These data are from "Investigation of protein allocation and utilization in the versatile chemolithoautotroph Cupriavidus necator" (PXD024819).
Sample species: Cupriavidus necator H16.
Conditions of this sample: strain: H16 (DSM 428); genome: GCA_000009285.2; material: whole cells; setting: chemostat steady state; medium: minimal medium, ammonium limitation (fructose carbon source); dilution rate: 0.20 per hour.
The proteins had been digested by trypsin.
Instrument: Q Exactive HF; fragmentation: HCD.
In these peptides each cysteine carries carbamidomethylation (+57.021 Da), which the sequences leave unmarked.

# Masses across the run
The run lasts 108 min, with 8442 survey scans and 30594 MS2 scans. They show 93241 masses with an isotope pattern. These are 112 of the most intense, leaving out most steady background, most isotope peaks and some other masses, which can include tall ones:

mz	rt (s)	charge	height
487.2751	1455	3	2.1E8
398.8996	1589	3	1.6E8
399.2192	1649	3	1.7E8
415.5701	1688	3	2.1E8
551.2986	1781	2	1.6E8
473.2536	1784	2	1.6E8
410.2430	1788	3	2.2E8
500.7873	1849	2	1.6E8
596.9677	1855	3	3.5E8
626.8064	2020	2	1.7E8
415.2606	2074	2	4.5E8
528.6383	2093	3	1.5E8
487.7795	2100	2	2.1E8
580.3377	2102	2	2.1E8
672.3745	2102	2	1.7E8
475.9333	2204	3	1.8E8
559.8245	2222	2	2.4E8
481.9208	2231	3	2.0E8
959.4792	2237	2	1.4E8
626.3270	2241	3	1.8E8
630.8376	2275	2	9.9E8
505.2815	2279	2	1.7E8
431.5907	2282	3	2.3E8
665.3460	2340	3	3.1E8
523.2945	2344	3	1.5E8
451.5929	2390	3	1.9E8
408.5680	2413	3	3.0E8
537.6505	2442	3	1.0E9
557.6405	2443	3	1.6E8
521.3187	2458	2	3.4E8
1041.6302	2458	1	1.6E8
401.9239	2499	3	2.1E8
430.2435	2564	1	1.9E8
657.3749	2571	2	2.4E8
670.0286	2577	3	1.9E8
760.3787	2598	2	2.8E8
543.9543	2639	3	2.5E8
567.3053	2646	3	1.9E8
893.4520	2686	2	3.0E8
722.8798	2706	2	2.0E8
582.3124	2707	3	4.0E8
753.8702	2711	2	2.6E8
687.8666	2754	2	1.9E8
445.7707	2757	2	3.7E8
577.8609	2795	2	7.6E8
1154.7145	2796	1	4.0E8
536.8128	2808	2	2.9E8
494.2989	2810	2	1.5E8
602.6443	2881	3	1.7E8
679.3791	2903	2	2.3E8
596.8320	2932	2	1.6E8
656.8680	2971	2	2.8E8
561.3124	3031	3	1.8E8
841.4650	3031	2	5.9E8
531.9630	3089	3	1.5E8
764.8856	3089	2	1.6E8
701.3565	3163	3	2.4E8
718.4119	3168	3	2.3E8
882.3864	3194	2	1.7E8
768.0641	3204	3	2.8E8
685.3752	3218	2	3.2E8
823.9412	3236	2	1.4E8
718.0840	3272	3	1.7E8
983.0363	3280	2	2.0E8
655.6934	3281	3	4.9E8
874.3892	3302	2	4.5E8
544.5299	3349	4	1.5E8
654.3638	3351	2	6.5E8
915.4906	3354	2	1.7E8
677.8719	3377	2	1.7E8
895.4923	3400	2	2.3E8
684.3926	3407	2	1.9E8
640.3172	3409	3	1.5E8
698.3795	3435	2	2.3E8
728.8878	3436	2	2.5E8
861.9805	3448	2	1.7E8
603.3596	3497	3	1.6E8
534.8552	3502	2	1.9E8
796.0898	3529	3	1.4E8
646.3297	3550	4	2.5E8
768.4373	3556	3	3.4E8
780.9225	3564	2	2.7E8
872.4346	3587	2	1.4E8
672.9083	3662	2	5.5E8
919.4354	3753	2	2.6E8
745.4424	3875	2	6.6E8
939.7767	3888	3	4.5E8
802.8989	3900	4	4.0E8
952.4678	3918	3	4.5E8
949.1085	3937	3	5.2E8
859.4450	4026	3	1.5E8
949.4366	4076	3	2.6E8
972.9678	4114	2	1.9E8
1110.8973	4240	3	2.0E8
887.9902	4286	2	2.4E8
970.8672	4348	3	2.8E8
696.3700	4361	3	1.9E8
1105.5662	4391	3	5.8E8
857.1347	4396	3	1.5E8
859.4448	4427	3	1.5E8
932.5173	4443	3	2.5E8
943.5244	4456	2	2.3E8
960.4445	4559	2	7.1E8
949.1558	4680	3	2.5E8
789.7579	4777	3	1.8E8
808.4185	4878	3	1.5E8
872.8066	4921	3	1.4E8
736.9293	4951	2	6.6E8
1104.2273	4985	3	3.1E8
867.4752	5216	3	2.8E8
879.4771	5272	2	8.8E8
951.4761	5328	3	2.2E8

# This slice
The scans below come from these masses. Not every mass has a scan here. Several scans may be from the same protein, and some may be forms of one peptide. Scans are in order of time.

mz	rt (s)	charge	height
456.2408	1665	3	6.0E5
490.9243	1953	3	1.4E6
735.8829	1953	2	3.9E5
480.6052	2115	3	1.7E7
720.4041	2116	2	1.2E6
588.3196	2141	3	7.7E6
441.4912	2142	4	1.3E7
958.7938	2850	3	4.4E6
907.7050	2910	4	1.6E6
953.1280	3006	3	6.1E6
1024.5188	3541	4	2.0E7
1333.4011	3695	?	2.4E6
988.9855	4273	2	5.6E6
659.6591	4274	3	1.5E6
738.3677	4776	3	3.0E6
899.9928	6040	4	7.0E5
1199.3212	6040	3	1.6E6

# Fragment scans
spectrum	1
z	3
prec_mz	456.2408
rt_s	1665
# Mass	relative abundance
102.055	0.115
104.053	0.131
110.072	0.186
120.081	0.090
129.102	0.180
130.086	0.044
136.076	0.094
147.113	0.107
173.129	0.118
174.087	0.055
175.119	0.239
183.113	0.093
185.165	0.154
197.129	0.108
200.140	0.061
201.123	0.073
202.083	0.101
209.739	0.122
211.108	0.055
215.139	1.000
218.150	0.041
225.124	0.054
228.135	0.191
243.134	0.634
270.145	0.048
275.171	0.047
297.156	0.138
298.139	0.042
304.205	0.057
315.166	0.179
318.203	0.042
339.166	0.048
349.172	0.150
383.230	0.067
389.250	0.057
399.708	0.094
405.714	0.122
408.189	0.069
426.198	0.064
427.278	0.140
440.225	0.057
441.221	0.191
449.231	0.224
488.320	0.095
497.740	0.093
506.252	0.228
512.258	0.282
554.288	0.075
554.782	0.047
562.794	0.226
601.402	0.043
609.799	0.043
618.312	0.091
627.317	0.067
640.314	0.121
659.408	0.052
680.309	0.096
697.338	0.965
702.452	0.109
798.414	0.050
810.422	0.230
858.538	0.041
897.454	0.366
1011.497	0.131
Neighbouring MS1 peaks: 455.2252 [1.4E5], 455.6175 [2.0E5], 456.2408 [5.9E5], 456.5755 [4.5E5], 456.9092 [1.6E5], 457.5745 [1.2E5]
Possible sequences: {"LELNSLGQAHER": 0.99}
Source protein: Histidine--tRNA ligase (hisS, Q0K963)
Ion assignments: immonium E (102.06), immonium H (110.07), internal SL-CO (173.13), internal NS-CO (174.09), y1 (175.12), internal SL-H2O (183.11), internal LN-CO (200.14), internal SL (201.12), internal NS (202.08), a2 (215.14), b2-H2O (225.12), internal LN (228.14), b2 (243.13), internal LNS-H2O (297.16), internal LNS (315.17), y6++ (349.17), y7++ (405.71), y8-H2O++ (440.23), y3 (441.22), y8++ (449.23), y9-NH3++ (497.74), y9++ (506.25), y4 (512.26), y10++ (562.79), y11-H2O++ (618.31), y11++ (627.32), y5 (640.31), y6-NH3 (680.31), y6 (697.34), y7 (810.42), y8 (897.45), y9 (1011.50)

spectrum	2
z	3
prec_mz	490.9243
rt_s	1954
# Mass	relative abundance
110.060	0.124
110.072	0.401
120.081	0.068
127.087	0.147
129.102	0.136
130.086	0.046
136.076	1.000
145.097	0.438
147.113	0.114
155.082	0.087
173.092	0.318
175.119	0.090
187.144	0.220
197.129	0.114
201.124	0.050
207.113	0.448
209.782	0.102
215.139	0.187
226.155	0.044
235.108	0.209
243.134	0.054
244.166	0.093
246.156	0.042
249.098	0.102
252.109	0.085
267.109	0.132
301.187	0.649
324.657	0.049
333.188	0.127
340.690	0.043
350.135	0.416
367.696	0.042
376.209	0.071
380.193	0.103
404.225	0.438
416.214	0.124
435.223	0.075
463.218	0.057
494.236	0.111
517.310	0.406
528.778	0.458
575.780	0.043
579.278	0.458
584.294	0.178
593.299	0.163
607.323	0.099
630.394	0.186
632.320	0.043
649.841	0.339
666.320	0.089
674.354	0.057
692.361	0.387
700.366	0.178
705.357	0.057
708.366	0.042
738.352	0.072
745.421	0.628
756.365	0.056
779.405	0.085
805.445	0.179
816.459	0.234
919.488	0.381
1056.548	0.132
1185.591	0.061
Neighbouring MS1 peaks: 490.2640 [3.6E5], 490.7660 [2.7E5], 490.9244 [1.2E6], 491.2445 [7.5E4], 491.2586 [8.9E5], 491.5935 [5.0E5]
Possible sequences: {"ATIEHNLLYDGPK": 0.99}
Source protein: Histidine--tRNA ligase (hisS, Q0K963)
Ion assignments: immonium H (110.07), y1-H2O (129.10), y1-NH3 (130.09), immonium Y (136.08), a2 (145.10), y1 (147.11), b2-H2O (155.08), b2 (173.09), internal TI-CO (187.14), internal TI-H2O (197.13), internal TI (215.14), y2-H2O (226.16), internal IE (243.13), y2 (244.17), internal EH-H2O (249.10), internal HN (252.11), internal EH (267.11), y3 (301.19), b6-H2O++ (324.66), internal IEH (380.19), y4 (416.21), internal IEHN (494.24), y9++ (528.78), y5 (579.28), y10-H2O++ (584.29), y10++ (593.30), y11++ (649.84), b6 (666.32), y6-H2O (674.35), y6 (692.36), y12++ (700.37), b7 (779.41), y7 (805.45), y8 (919.49), y9 (1056.55), y10 (1185.59)

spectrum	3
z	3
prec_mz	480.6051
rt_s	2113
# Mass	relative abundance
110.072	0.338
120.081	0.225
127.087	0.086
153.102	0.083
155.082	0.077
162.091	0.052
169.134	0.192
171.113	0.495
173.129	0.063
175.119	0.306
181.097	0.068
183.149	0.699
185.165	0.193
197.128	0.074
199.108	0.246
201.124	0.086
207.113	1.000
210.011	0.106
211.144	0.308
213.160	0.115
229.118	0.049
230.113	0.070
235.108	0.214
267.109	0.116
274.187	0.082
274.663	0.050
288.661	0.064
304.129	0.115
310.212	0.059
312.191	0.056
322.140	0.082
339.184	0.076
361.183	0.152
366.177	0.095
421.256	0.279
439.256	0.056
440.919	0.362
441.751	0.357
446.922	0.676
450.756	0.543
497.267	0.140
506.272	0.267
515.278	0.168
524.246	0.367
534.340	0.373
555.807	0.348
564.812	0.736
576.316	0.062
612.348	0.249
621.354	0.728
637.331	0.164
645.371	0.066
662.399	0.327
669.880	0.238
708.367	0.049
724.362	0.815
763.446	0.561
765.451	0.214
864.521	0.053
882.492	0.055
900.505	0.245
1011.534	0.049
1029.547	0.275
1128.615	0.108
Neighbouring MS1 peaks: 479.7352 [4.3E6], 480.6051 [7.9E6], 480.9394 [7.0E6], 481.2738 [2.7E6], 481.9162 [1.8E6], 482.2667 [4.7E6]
Possible sequences: {"TPIVEHTQLFVR": 0.99}
Source protein: Histidine--tRNA ligase (hisS, Q0K963)
Ion assignments: immonium H (110.07), immonium F (120.08), a2 (171.11), y1 (175.12), b2-H2O (181.10), internal PI-CO (183.15), internal IV-CO (185.17), b2 (199.11), internal VE-CO (201.12), internal PI (211.14), internal IV (213.16), internal VE (229.12), internal TQ (230.11), internal EH (267.11), y2 (274.19), internal PIV (310.21), b3 (312.19), b6++ (339.18), internal VEH (366.18), y3 (421.26), internal PIVE (439.26), y7-H2O++ (441.75), y11+++ (446.92), y7++ (450.76), y8-H2O++ (506.27), y8++ (515.28), y4 (534.34), y9-H2O++ (555.81), y9++ (564.81), internal PIVEH (576.32), y10-H2O++ (612.35), y10++ (621.35), y5-NH3 (645.37), y5 (662.40), y11++ (669.88), y6 (763.45), y7-H2O (882.49), y7 (900.51), y8-H2O (1011.53), y8 (1029.55), y9 (1128.62)
Probably mixed in: SFSLYGER, charge 2, m/z 479.74; its peaks: b2 (235.11), b3 (322.14), y3 (361.18), y4 (524.25), y5 (637.33), y6 (724.36)

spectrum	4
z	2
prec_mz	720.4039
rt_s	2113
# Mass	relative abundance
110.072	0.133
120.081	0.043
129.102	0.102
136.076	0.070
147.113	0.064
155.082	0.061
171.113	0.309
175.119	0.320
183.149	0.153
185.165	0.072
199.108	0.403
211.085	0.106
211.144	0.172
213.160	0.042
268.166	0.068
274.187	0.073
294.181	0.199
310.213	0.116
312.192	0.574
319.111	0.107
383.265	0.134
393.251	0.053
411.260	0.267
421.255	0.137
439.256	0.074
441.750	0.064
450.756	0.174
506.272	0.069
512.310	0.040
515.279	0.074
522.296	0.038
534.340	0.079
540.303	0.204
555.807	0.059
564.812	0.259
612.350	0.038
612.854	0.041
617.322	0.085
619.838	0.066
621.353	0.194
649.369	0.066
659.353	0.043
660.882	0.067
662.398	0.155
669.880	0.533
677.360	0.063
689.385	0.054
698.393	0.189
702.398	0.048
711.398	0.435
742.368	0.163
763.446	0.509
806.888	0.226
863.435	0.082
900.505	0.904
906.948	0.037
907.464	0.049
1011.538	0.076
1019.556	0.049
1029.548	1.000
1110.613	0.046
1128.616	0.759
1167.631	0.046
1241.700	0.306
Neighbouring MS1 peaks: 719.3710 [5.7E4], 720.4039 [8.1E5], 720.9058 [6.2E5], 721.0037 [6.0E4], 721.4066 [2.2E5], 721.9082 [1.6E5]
Same neutral mass as scan 3, at another charge and at about the same time. Recurring here: that scan's y7, y7++, y8, y8++, y9, y9++, y10++ and y11++.
Possible sequences: {"TPIVEHTQLFVR": 0.99}
Source protein: Histidine--tRNA ligase (hisS, Q0K963)
Ion assignments: immonium H (110.07), immonium F (120.08), a2 (171.11), y1 (175.12), internal PI-CO (183.15), internal IV-CO (185.17), b2 (199.11), internal PI (211.14), internal IV (213.16), y2 (274.19), b3-H2O (294.18), internal PIV (310.21), b3 (312.19), a4 (383.27), b4-H2O (393.25), b4 (411.26), y3 (421.26), internal PIVE (439.26), y7-H2O++ (441.75), y7++ (450.76), y8-H2O++ (506.27), a5 (512.31), y8++ (515.28), b5-H2O (522.30), y4 (534.34), b5 (540.30), y9-H2O++ (555.81), y9++ (564.81), y10-H2O++ (612.35), y10-H2O++ isotope (612.85), y10++ (621.35), a6 (649.37), b6-H2O (659.35), y5 (662.40), y11++ (669.88), b6 (677.36), prec-H2O++ (711.40), y6 (763.45), y7 (900.51), y8-H2O (1011.54), b9 (1019.56), y8 (1029.55), y9-H2O (1110.61), y9 (1128.62), y10 (1241.70)

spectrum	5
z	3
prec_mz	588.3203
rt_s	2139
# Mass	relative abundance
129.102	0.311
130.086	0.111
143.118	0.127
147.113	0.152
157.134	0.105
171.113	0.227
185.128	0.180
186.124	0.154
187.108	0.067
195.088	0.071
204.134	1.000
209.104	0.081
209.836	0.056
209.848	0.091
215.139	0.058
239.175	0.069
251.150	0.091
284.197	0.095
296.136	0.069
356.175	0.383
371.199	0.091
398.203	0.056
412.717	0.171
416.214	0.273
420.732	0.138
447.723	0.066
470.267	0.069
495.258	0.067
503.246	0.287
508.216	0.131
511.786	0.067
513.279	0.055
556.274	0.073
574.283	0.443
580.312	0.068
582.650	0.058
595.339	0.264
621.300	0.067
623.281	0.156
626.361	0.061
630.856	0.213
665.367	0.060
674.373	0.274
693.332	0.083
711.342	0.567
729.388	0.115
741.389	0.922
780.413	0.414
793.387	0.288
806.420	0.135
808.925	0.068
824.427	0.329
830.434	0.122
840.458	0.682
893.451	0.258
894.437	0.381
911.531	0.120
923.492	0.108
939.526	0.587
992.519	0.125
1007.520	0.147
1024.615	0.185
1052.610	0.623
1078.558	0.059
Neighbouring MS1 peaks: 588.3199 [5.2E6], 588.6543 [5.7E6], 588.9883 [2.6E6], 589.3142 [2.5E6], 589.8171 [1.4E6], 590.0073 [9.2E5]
Possible sequences: {"LRDAGLDVVLHASPDGK": 0.99}
Source protein: Histidine--tRNA ligase (hisS, Q0K963)
Ion assignments: y1-H2O (129.10), y1-NH3 (130.09), y1 (147.11), y2-H2O (186.12), y2-NH3 (187.11), y2 (204.13), internal HA (209.10), internal LH (251.15), internal HAS (296.14), y7++ (356.18), b7++ (371.20), y4-H2O (398.20), y8++ (412.72), y4 (416.21), b8++ (420.73), b9++ (470.27), y5 (503.25), y10++ (511.79), b5 (513.28), y6-H2O (556.27), y6 (574.28), prec-NH3+++ (582.65), b11++ (595.34), b6 (626.36), b12++ (630.86), b13-H2O++ (665.37), b13++ (674.37), y7-H2O (693.33), y7 (711.34), b7 (741.39), b15++ (780.41), y8-H2O (806.42), b16++ (808.93), y8 (824.43), b8 (840.46), a9 (911.53), y9 (923.49), b9 (939.53), a10 (1024.62), b10 (1052.61)
Probably mixed in: VALTGLTM[Oxidation]AER, charge 2, m/z 589.32; its peaks: b2 (171.11), b3 (284.20), y5 (623.28), y7 (793.39), y8 (894.44), y9 (1007.52), y10 (1078.56)

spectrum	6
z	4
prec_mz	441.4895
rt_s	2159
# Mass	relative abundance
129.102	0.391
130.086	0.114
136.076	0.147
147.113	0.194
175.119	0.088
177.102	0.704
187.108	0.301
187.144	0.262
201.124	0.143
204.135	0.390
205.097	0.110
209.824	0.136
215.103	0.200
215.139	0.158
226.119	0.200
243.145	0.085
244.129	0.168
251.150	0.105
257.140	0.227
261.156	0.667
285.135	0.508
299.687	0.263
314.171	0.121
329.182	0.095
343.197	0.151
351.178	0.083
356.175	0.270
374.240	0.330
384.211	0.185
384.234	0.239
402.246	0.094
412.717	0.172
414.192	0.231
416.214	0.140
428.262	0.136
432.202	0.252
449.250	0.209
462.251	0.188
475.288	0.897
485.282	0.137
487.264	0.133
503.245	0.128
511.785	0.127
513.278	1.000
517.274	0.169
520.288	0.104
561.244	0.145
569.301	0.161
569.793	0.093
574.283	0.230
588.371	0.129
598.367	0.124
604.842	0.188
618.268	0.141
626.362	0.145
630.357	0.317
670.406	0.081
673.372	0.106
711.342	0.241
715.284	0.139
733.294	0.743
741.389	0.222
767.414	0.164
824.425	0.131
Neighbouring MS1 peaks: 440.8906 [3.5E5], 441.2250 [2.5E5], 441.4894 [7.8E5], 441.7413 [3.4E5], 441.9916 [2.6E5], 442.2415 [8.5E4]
The same neutral mass as scan 5, at another charge and at about the same time. Shared peaks include that scan's y4, y5, y6, y7, y7++, y8, y8++ and y10++.
Possible sequences: {"LRDAGLDVVLHASPDGK": 0.90}
Source protein: Histidine--tRNA ligase (hisS, Q0K963)
Ion assignments: y1-H2O (129.10), y1-NH3 (130.09), y1 (147.11), y2-NH3 (187.11), y2 (204.14), b5++ (257.14), internal DVV (314.17), y7++ (356.18), y8++ (412.72), y4 (416.21), y9++ (462.25), a5 (485.28), y5 (503.25), y10++ (511.79), b5 (513.28), y11++ (569.30), y6 (574.28), a6 (598.37), b6 (626.36), y7 (711.34), b7 (741.39), y8 (824.43)

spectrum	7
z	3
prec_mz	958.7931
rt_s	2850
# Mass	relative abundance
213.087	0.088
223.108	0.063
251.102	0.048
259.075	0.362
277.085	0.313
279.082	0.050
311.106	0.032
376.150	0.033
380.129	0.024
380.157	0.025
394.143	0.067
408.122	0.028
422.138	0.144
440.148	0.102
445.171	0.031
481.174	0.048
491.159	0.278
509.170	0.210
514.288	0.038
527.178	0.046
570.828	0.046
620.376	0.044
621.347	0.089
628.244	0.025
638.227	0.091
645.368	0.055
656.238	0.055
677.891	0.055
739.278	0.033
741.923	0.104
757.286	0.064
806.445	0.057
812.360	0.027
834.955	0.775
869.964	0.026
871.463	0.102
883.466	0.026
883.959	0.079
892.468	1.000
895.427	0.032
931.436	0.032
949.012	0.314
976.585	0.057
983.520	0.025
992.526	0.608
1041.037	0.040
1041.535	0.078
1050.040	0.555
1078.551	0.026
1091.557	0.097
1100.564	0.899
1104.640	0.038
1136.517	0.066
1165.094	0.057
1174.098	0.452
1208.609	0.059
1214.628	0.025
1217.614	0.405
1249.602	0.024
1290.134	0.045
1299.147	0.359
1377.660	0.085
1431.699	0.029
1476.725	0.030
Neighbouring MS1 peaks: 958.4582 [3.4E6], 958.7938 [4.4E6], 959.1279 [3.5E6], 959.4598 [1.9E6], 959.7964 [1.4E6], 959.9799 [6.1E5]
Possible sequences: {"EM[Oxidation]YSFTDSLN[Deamidated]GEQLTLRPEGTAAAVR selected as M+1": 0.90}
Source protein: Histidine--tRNA ligase (hisS, Q0K963)
Ion assignments: b2-CH4SO (213.09), internal YS-CO (223.11), internal YS (251.10), b2-H2O (259.08), b2 (277.09), internal M[Oxidation]Y (311.11), b3-CH4SO (376.15), b3-H2O (422.14), b3 (440.15), b4-H2O (509.17), y10++ (514.29), b4 (527.18), y11++ (570.83), y12++ (621.35), y7 (645.37), b5-H2O (656.24), y13++ (677.89), y14++ (741.92), b6-H2O (757.29), y15++ (806.45), y16++ (834.96), y9 (871.46), y17-H2O++ (883.47), y17-NH3++ (883.96), y17++ (892.47), y18++ (949.01), y19-H2O++ (983.52), y19++ (992.53), y20-H2O++ (1041.04), y20-NH3++ (1041.54), y20++ (1050.04), y21-H2O++ (1091.56), y21++ (1100.56), y22-H2O++ (1165.09), y22++ (1174.10), y23-H2O++ (1208.61), y23++ (1217.61), y24-H2O++ (1290.13), y24++ (1299.15)

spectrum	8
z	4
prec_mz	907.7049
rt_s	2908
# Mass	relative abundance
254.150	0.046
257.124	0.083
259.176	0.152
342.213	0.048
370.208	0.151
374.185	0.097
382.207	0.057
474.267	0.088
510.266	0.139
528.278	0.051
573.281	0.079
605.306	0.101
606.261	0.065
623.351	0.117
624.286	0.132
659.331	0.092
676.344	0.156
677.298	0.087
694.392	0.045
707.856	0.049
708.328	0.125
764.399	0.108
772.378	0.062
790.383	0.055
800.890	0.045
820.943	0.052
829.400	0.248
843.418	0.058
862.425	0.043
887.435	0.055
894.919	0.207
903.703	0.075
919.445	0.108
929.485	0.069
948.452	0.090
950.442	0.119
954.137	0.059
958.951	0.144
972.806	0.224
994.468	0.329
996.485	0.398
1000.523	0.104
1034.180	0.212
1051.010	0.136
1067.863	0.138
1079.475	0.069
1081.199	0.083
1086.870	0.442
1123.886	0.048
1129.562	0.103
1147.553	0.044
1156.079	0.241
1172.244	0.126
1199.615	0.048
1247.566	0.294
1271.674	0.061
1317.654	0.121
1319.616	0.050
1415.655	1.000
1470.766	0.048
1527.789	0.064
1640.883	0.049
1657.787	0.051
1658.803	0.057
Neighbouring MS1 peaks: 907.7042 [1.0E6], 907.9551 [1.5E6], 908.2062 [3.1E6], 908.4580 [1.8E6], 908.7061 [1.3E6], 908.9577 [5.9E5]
Possible sequences: {"LGAQGTIAGGGRYDPLIAQMGGKPAPACGWAMGIER": 0.99}
Source protein: Histidine--tRNA ligase (hisS, Q0K963)
Ion assignments: internal GAQ (257.12), a4 (342.21), b4 (370.21), internal MGGK (374.19), y4 (474.27), b6-H2O (510.27), b6 (528.28), y5 (605.31), b7-H2O (623.35), y11++ (624.29), b14++ (659.33), y6 (676.34), b8-H2O (694.39), b15++ (707.86), y13++ (708.33), b16++ (764.40), y14++ (772.38), y15++ (800.89), b17++ (820.94), y16++ (829.40), y7 (862.43), y17++ (894.92), y8 (919.45), y18-NH3++ (950.44), y18++ (958.95), y28+++ (972.81), y19++ (994.47), y29+++ (996.49), y30+++ (1034.18), y20++ (1051.01), y31+++ (1067.86), y9 (1079.48), y32+++ (1086.87), y33+++ (1129.56), y22++ (1156.08), y35+++ (1172.24), y11 (1247.57), b14 (1317.65), y13 (1415.66), b16 (1527.79), b17 (1640.88), y16 (1657.79), y16 isotope (1658.80)

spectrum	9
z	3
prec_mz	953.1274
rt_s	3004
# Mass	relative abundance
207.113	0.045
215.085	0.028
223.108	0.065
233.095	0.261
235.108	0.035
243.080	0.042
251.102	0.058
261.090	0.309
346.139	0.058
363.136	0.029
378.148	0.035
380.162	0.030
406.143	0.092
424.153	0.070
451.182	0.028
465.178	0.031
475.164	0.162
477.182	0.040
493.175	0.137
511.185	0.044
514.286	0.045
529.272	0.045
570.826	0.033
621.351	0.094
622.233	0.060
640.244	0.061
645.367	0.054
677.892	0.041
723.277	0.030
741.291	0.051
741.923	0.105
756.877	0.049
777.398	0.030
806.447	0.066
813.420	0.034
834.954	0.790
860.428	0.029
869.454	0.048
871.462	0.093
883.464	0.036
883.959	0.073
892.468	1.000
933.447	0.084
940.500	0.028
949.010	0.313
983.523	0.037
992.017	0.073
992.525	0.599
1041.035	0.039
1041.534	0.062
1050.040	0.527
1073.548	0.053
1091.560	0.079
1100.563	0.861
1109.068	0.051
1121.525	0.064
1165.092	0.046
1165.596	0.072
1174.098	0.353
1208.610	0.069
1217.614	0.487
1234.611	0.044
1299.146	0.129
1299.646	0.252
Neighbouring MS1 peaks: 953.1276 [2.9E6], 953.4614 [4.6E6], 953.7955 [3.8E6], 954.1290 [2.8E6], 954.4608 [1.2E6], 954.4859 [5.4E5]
Possible sequences: {"EMYSFTDSLN[Deamidated]GEQLTLRPEGTAAAVR": 0.99}
Source protein: Histidine--tRNA ligase (hisS, Q0K963)
Ion assignments: internal SF-CO (207.11), internal YS-CO (223.11), a2 (233.10), internal SF (235.11), b2-H2O (243.08), internal YS (251.10), b2 (261.09), b3-H2O (406.14), b3 (424.15), internal SFTD (451.18), b4-H2O (493.18), b4 (511.19), y10++ (514.29), y11++ (570.83), y12++ (621.35), b5-H2O (640.24), y7 (645.37), y13++ (677.89), b6-H2O (741.29), y14++ (741.92), y15++ (806.45), y16++ (834.95), y9 (871.46), y17-H2O++ (883.46), y17-NH3++ (883.96), y17++ (892.47), y18-NH3++ (940.50), y18++ (949.01), y19-H2O++ (983.52), y19++ (992.53), y20-H2O++ (1041.04), y20-NH3++ (1041.53), y20++ (1050.04), y21-H2O++ (1091.56), y21++ (1100.56), y22-H2O++ (1165.09), y22-H2O++ isotope (1165.60), y22++ (1174.10), y23-H2O++ (1208.61), y23++ (1217.61), y24++ (1299.15), y24++ isotope (1299.65)

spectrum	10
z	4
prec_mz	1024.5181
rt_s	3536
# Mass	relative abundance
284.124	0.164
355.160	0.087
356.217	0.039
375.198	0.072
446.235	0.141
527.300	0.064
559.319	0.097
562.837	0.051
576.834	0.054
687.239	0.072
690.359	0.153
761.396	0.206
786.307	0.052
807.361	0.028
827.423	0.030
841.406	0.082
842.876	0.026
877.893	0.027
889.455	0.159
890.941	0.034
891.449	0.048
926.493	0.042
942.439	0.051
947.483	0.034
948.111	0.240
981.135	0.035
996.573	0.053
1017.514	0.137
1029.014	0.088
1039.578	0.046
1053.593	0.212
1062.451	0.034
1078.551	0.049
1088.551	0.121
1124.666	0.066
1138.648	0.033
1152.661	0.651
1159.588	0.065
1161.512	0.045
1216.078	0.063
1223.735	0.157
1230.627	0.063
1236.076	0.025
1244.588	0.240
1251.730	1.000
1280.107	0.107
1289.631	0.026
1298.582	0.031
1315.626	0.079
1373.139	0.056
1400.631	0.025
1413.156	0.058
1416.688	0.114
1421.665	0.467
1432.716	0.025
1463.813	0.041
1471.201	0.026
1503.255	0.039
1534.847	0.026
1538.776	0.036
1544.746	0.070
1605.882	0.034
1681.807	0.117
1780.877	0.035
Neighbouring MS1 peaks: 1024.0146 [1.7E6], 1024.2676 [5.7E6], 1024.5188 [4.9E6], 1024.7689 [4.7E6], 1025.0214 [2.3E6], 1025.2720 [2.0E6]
Possible sequences: {"IIELIREEGVVPDAAGCDVYLVHQGEAAAQQAMIAAER selected as M+2": 0.99}
Source protein: Histidine--tRNA ligase (hisS, Q0K963)
Ion assignments: internal PDA (284.12), internal PDAA (355.16), b3 (356.22), y3 (375.20), y4 (446.24), b9++ (527.30), y5 (559.32), b10++ (576.83), y6 (690.36), y7 (761.40), y16++ (841.41), y8 (889.46), y17++ (890.94), y17++ isotope (891.45), y18++ (947.48), y27+++ (948.11), y28+++ (981.14), b8 (996.57), y9 (1017.51), y19++ (1029.01), b9 (1053.59), y20++ (1078.55), y10 (1088.55), a10 (1124.67), b10 (1152.66), y11 (1159.59), y22++ (1216.08), a11 (1223.74), y12 (1230.63), y23-NH3++ (1236.08), y23++ (1244.59), b11 (1251.73), y24++ (1280.11), y36+++ (1289.63), y25++ (1315.63), y26++ (1373.14), y27-NH3++ (1413.16), y14 (1416.69), y27++ (1421.67), b13 (1463.81), y28++ (1471.20), b28++ (1503.26), b14 (1534.85), b29++ (1538.78), y15 (1544.75), b15 (1605.88), y16 (1681.81), y17 (1780.88)

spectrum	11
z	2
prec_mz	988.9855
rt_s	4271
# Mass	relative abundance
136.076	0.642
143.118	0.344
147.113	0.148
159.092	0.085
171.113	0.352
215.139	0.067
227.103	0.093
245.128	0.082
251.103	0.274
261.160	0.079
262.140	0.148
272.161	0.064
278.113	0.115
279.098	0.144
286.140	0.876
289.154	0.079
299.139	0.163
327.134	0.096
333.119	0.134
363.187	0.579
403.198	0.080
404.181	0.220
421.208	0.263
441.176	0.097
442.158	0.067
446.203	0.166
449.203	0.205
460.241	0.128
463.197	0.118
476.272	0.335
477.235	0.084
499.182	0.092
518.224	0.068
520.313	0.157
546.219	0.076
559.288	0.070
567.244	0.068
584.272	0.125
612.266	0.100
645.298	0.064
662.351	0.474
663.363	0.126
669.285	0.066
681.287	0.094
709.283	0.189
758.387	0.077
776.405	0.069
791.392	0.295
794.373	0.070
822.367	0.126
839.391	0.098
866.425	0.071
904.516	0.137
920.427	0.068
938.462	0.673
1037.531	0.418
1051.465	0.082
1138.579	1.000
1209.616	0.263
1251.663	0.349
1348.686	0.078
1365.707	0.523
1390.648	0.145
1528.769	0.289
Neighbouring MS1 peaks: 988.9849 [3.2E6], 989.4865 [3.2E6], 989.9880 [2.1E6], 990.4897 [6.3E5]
Possible sequences: {"GLDYYNLTVFEWITDK": 0.99}
Source protein: Histidine--tRNA ligase (hisS, Q0K963)
Ion assignments: immonium Y (136.08), a2 (143.12), y1 (147.11), immonium W (159.09), b2 (171.11), internal LT (215.14), internal DY-CO (251.10), y2 (262.14), internal YN (278.11), internal DY (279.10), b3 (286.14), internal YY-CO (299.14), internal YY (327.13), y3 (363.19), a4 (421.21), internal YYN (441.18), internal DYY (442.16), b4 (449.20), internal FEW (463.20), y4 (476.27), internal TVFE (477.24), a5 (584.27), b5 (612.27), y5 (662.35), b6-NH3 (709.28), y6 (791.39), b7-NH3 (822.37), b7 (839.39), y7 (938.46), y8 (1037.53), y9 (1138.58), y10 (1251.66), y11-NH3 (1348.69), y11 (1365.71), y12 (1528.77)

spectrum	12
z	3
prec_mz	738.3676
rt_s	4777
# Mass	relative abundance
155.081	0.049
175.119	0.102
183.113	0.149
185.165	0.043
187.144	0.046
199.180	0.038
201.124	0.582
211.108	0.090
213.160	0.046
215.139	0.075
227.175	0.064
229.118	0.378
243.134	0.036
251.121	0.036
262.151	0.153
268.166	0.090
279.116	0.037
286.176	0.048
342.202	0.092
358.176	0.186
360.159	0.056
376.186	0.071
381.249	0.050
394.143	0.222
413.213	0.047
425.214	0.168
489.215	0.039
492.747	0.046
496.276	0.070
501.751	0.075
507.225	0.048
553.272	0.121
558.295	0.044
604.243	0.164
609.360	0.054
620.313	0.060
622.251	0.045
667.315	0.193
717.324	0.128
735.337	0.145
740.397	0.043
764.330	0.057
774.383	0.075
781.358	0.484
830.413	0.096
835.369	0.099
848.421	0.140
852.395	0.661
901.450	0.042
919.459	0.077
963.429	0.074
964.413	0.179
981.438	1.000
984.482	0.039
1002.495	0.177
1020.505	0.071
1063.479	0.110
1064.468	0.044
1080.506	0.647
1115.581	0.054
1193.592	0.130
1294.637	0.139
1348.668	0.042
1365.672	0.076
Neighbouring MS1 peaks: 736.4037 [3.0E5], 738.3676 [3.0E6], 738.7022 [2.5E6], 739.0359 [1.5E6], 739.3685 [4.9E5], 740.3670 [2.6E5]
Possible sequences: {"EVFMDLLATLVEANNQYSR": 0.99}
Source protein: MarR family transcriptional regulator (E6A55_23180, A0AAE6DIV3)
Ion assignments: y1 (175.12), internal LV-CO (185.17), internal TL-CO (187.14), internal LL-CO (199.18), a2 (201.12), b2-H2O (211.11), internal LV (213.16), internal TL (215.14), internal LL (227.18), b2 (229.12), internal FM-CO (251.12), y2 (262.15), internal LAT-H2O (268.17), internal FM (279.12), internal LAT (286.18), internal DLL (342.20), b3-H2O (358.18), internal MDL (360.16), b3 (376.19), internal FMD (394.14), y3 (425.21), b4-H2O (489.22), b4 (507.23), y4 (553.27), b5-H2O (604.24), b5 (622.25), y5 (667.32), b6-H2O (717.32), b6 (735.34), y6-NH3 (764.33), y6 (781.36), b7-H2O (830.41), y7-NH3 (835.37), b7 (848.42), y7 (852.40), b8-H2O (901.45), b8 (919.46), y8-H2O (963.43), y8-NH3 (964.41), y8 (981.44), y17-NH3++ (984.48), b9-H2O (1002.50), b9 (1020.51), y9-NH3 (1063.48), y9 (1080.51), b10-H2O (1115.58), y10 (1193.59), y11 (1294.64), y12 (1365.67)

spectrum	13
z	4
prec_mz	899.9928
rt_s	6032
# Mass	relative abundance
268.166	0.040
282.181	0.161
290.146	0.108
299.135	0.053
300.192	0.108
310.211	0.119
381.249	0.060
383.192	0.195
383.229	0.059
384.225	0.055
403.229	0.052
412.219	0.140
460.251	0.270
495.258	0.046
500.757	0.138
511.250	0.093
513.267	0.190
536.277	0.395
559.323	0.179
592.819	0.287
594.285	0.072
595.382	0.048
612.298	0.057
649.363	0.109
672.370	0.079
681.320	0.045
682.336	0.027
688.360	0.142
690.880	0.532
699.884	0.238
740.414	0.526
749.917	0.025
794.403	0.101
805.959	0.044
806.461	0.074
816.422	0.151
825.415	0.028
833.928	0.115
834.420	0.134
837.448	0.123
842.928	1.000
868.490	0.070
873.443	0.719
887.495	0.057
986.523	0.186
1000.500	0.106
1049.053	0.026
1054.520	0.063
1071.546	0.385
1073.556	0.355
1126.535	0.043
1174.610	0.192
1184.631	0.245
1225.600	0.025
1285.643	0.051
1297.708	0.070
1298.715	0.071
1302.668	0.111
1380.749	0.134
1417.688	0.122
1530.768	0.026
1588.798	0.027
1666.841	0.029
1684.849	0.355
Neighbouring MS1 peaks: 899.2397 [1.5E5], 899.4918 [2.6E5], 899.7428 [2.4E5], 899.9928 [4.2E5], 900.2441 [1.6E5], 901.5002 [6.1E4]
Possible sequences: {"SPNITPVQYAILTVLSVLPGLDQTSLGQEVGLDR selected as M+3": 0.99}
Source protein: MarR family transcriptional regulator (E6A55_23180, A0AAE6DIV3)
Ion assignments: internal LPG (268.17), internal VLS-H2O (282.18), y2 (290.15), b3 (299.14), internal VLS (300.19), internal VLP (310.21), internal LPGL (381.25), internal PGLD (383.19), a4 (384.23), y3 (403.23), b4 (412.22), y4 (460.25), b5-H2O (495.26), internal PGLDQ (511.25), b5 (513.27), y5 (559.32), internal PGLDQT (612.30), internal PVQYAI (672.37), y6 (688.36), y15++ (794.40), y7 (816.42), y16-H2O++ (833.93), y16-NH3++ (834.42), b8 (837.45), y16++ (842.93), y8 (873.44), y9 (986.52), b9 (1000.50), y20++ (1049.05), b10-NH3 (1054.52), b10 (1071.55), y10 (1073.56), y11 (1174.61), b11 (1184.63), y12-NH3 (1285.64), b12 (1297.71), b12 isotope (1298.72), y12 (1302.67), b13-H2O (1380.75), y13 (1417.69), y14 (1530.77), y16-H2O (1666.84), y16 (1684.85)

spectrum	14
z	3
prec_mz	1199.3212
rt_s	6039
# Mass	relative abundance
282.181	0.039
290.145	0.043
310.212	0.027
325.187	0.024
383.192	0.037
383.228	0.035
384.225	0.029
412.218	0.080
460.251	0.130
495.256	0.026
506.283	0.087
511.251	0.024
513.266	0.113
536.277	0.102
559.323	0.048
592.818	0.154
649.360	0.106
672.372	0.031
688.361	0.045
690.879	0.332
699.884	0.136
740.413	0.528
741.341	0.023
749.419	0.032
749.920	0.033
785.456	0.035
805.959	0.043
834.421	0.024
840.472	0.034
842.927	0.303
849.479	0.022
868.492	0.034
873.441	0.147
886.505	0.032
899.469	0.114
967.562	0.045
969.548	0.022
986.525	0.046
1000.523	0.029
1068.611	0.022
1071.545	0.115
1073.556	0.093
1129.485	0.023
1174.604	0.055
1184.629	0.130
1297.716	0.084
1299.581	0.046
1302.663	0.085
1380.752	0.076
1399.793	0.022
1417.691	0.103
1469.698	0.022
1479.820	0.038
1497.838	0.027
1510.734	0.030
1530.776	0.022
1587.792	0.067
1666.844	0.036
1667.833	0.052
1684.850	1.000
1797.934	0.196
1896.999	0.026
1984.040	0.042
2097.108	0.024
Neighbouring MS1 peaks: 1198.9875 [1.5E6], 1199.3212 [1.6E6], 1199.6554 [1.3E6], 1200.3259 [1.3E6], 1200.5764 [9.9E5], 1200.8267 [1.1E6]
Possible sequences: {"SPNITPVQYAILTVLSVLPGLDQTSLGQEVGLDR selected as M+2": 0.98}
Source protein: MarR family transcriptional regulator (E6A55_23180, A0AAE6DIV3)
Ion assignments: y2 (290.15), internal VLP (310.21), internal PNI (325.19), internal PGLD (383.19), a4 (384.23), b4 (412.22), y4 (460.25), b5-H2O (495.26), internal PGLDQ (511.25), b5 (513.27), y5 (559.32), internal PVQYAI (672.37), y6 (688.36), y16-NH3++ (834.42), y16++ (842.93), y8 (873.44), y17++ (899.47), y9 (986.53), b10 (1071.55), y10 (1073.56), y11 (1174.60), b11 (1184.63), b12 (1297.72), y12 (1302.66), b13-H2O (1380.75), y13 (1417.69), b14-H2O (1479.82), b14 (1497.84), y14 (1530.78), y15 (1587.79), y16-H2O (1666.84), y16-NH3 (1667.83), y16 (1684.85), y17 (1797.93), y18 (1897.00), y19 (1984.04), y20 (2097.11)

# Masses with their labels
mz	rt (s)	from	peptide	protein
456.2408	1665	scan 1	LELNSLGQAHER	hisS
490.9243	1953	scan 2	ATIEHNLLYDGPK	hisS
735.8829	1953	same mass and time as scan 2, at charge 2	ATIEHNLLYDGPK	hisS
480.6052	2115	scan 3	TPIVEHTQLFVR	hisS
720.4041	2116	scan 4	TPIVEHTQLFVR	hisS
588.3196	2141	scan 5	LRDAGLDVVLHASPDGK	hisS
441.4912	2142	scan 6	LRDAGLDVVLHASPDGK	hisS
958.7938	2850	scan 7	EM[Oxidation]YSFTDSLN[Deamidated]GEQLTLRPEGTAAAVR selected as M+1	hisS
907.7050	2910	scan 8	LGAQGTIAGGGRYDPLIAQMGGKPAPACGWAMGIER	hisS
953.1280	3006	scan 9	EMYSFTDSLN[Deamidated]GEQLTLRPEGTAAAVR	hisS
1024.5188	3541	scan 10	IIELIREEGVVPDAAGCDVYLVHQGEAAAQQAMIAAER selected as M+2	hisS
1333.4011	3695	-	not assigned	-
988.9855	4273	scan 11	GLDYYNLTVFEWITDK	hisS
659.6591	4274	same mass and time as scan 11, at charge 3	GLDYYNLTVFEWITDK	hisS
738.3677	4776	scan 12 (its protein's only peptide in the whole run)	EVFMDLLATLVEANNQYSR	MarR family transcriptional regulator (A0AAE6DIV3) (rests on one peptide)
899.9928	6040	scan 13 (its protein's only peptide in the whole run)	SPNITPVQYAILTVLSVLPGLDQTSLGQEVGLDR selected as M+3	MarR family transcriptional regulator (A0AAE6DIV3) (rests on one peptide)
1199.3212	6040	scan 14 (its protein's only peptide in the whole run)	SPNITPVQYAILTVLSVLPGLDQTSLGQEVGLDR selected as M+2	MarR family transcriptional regulator (A0AAE6DIV3) (rests on one peptide)

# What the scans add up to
- Scans 1, 2, 3, 4, 5, 6, 7, 8, 9, 10 and 11: 8 peptides of Histidine--tRNA ligase (hisS, Q0K963). These scans cover residues 63-74, 86-124, 183-194 and 280-386 of its 456 residues.
- Scans 12, 13 and 14: 2 peptides of MarR family transcriptional regulator (E6A55_23180, A0AAE6DIV3). These scans cover residues 55-88 and 152-170 of its 176 residues.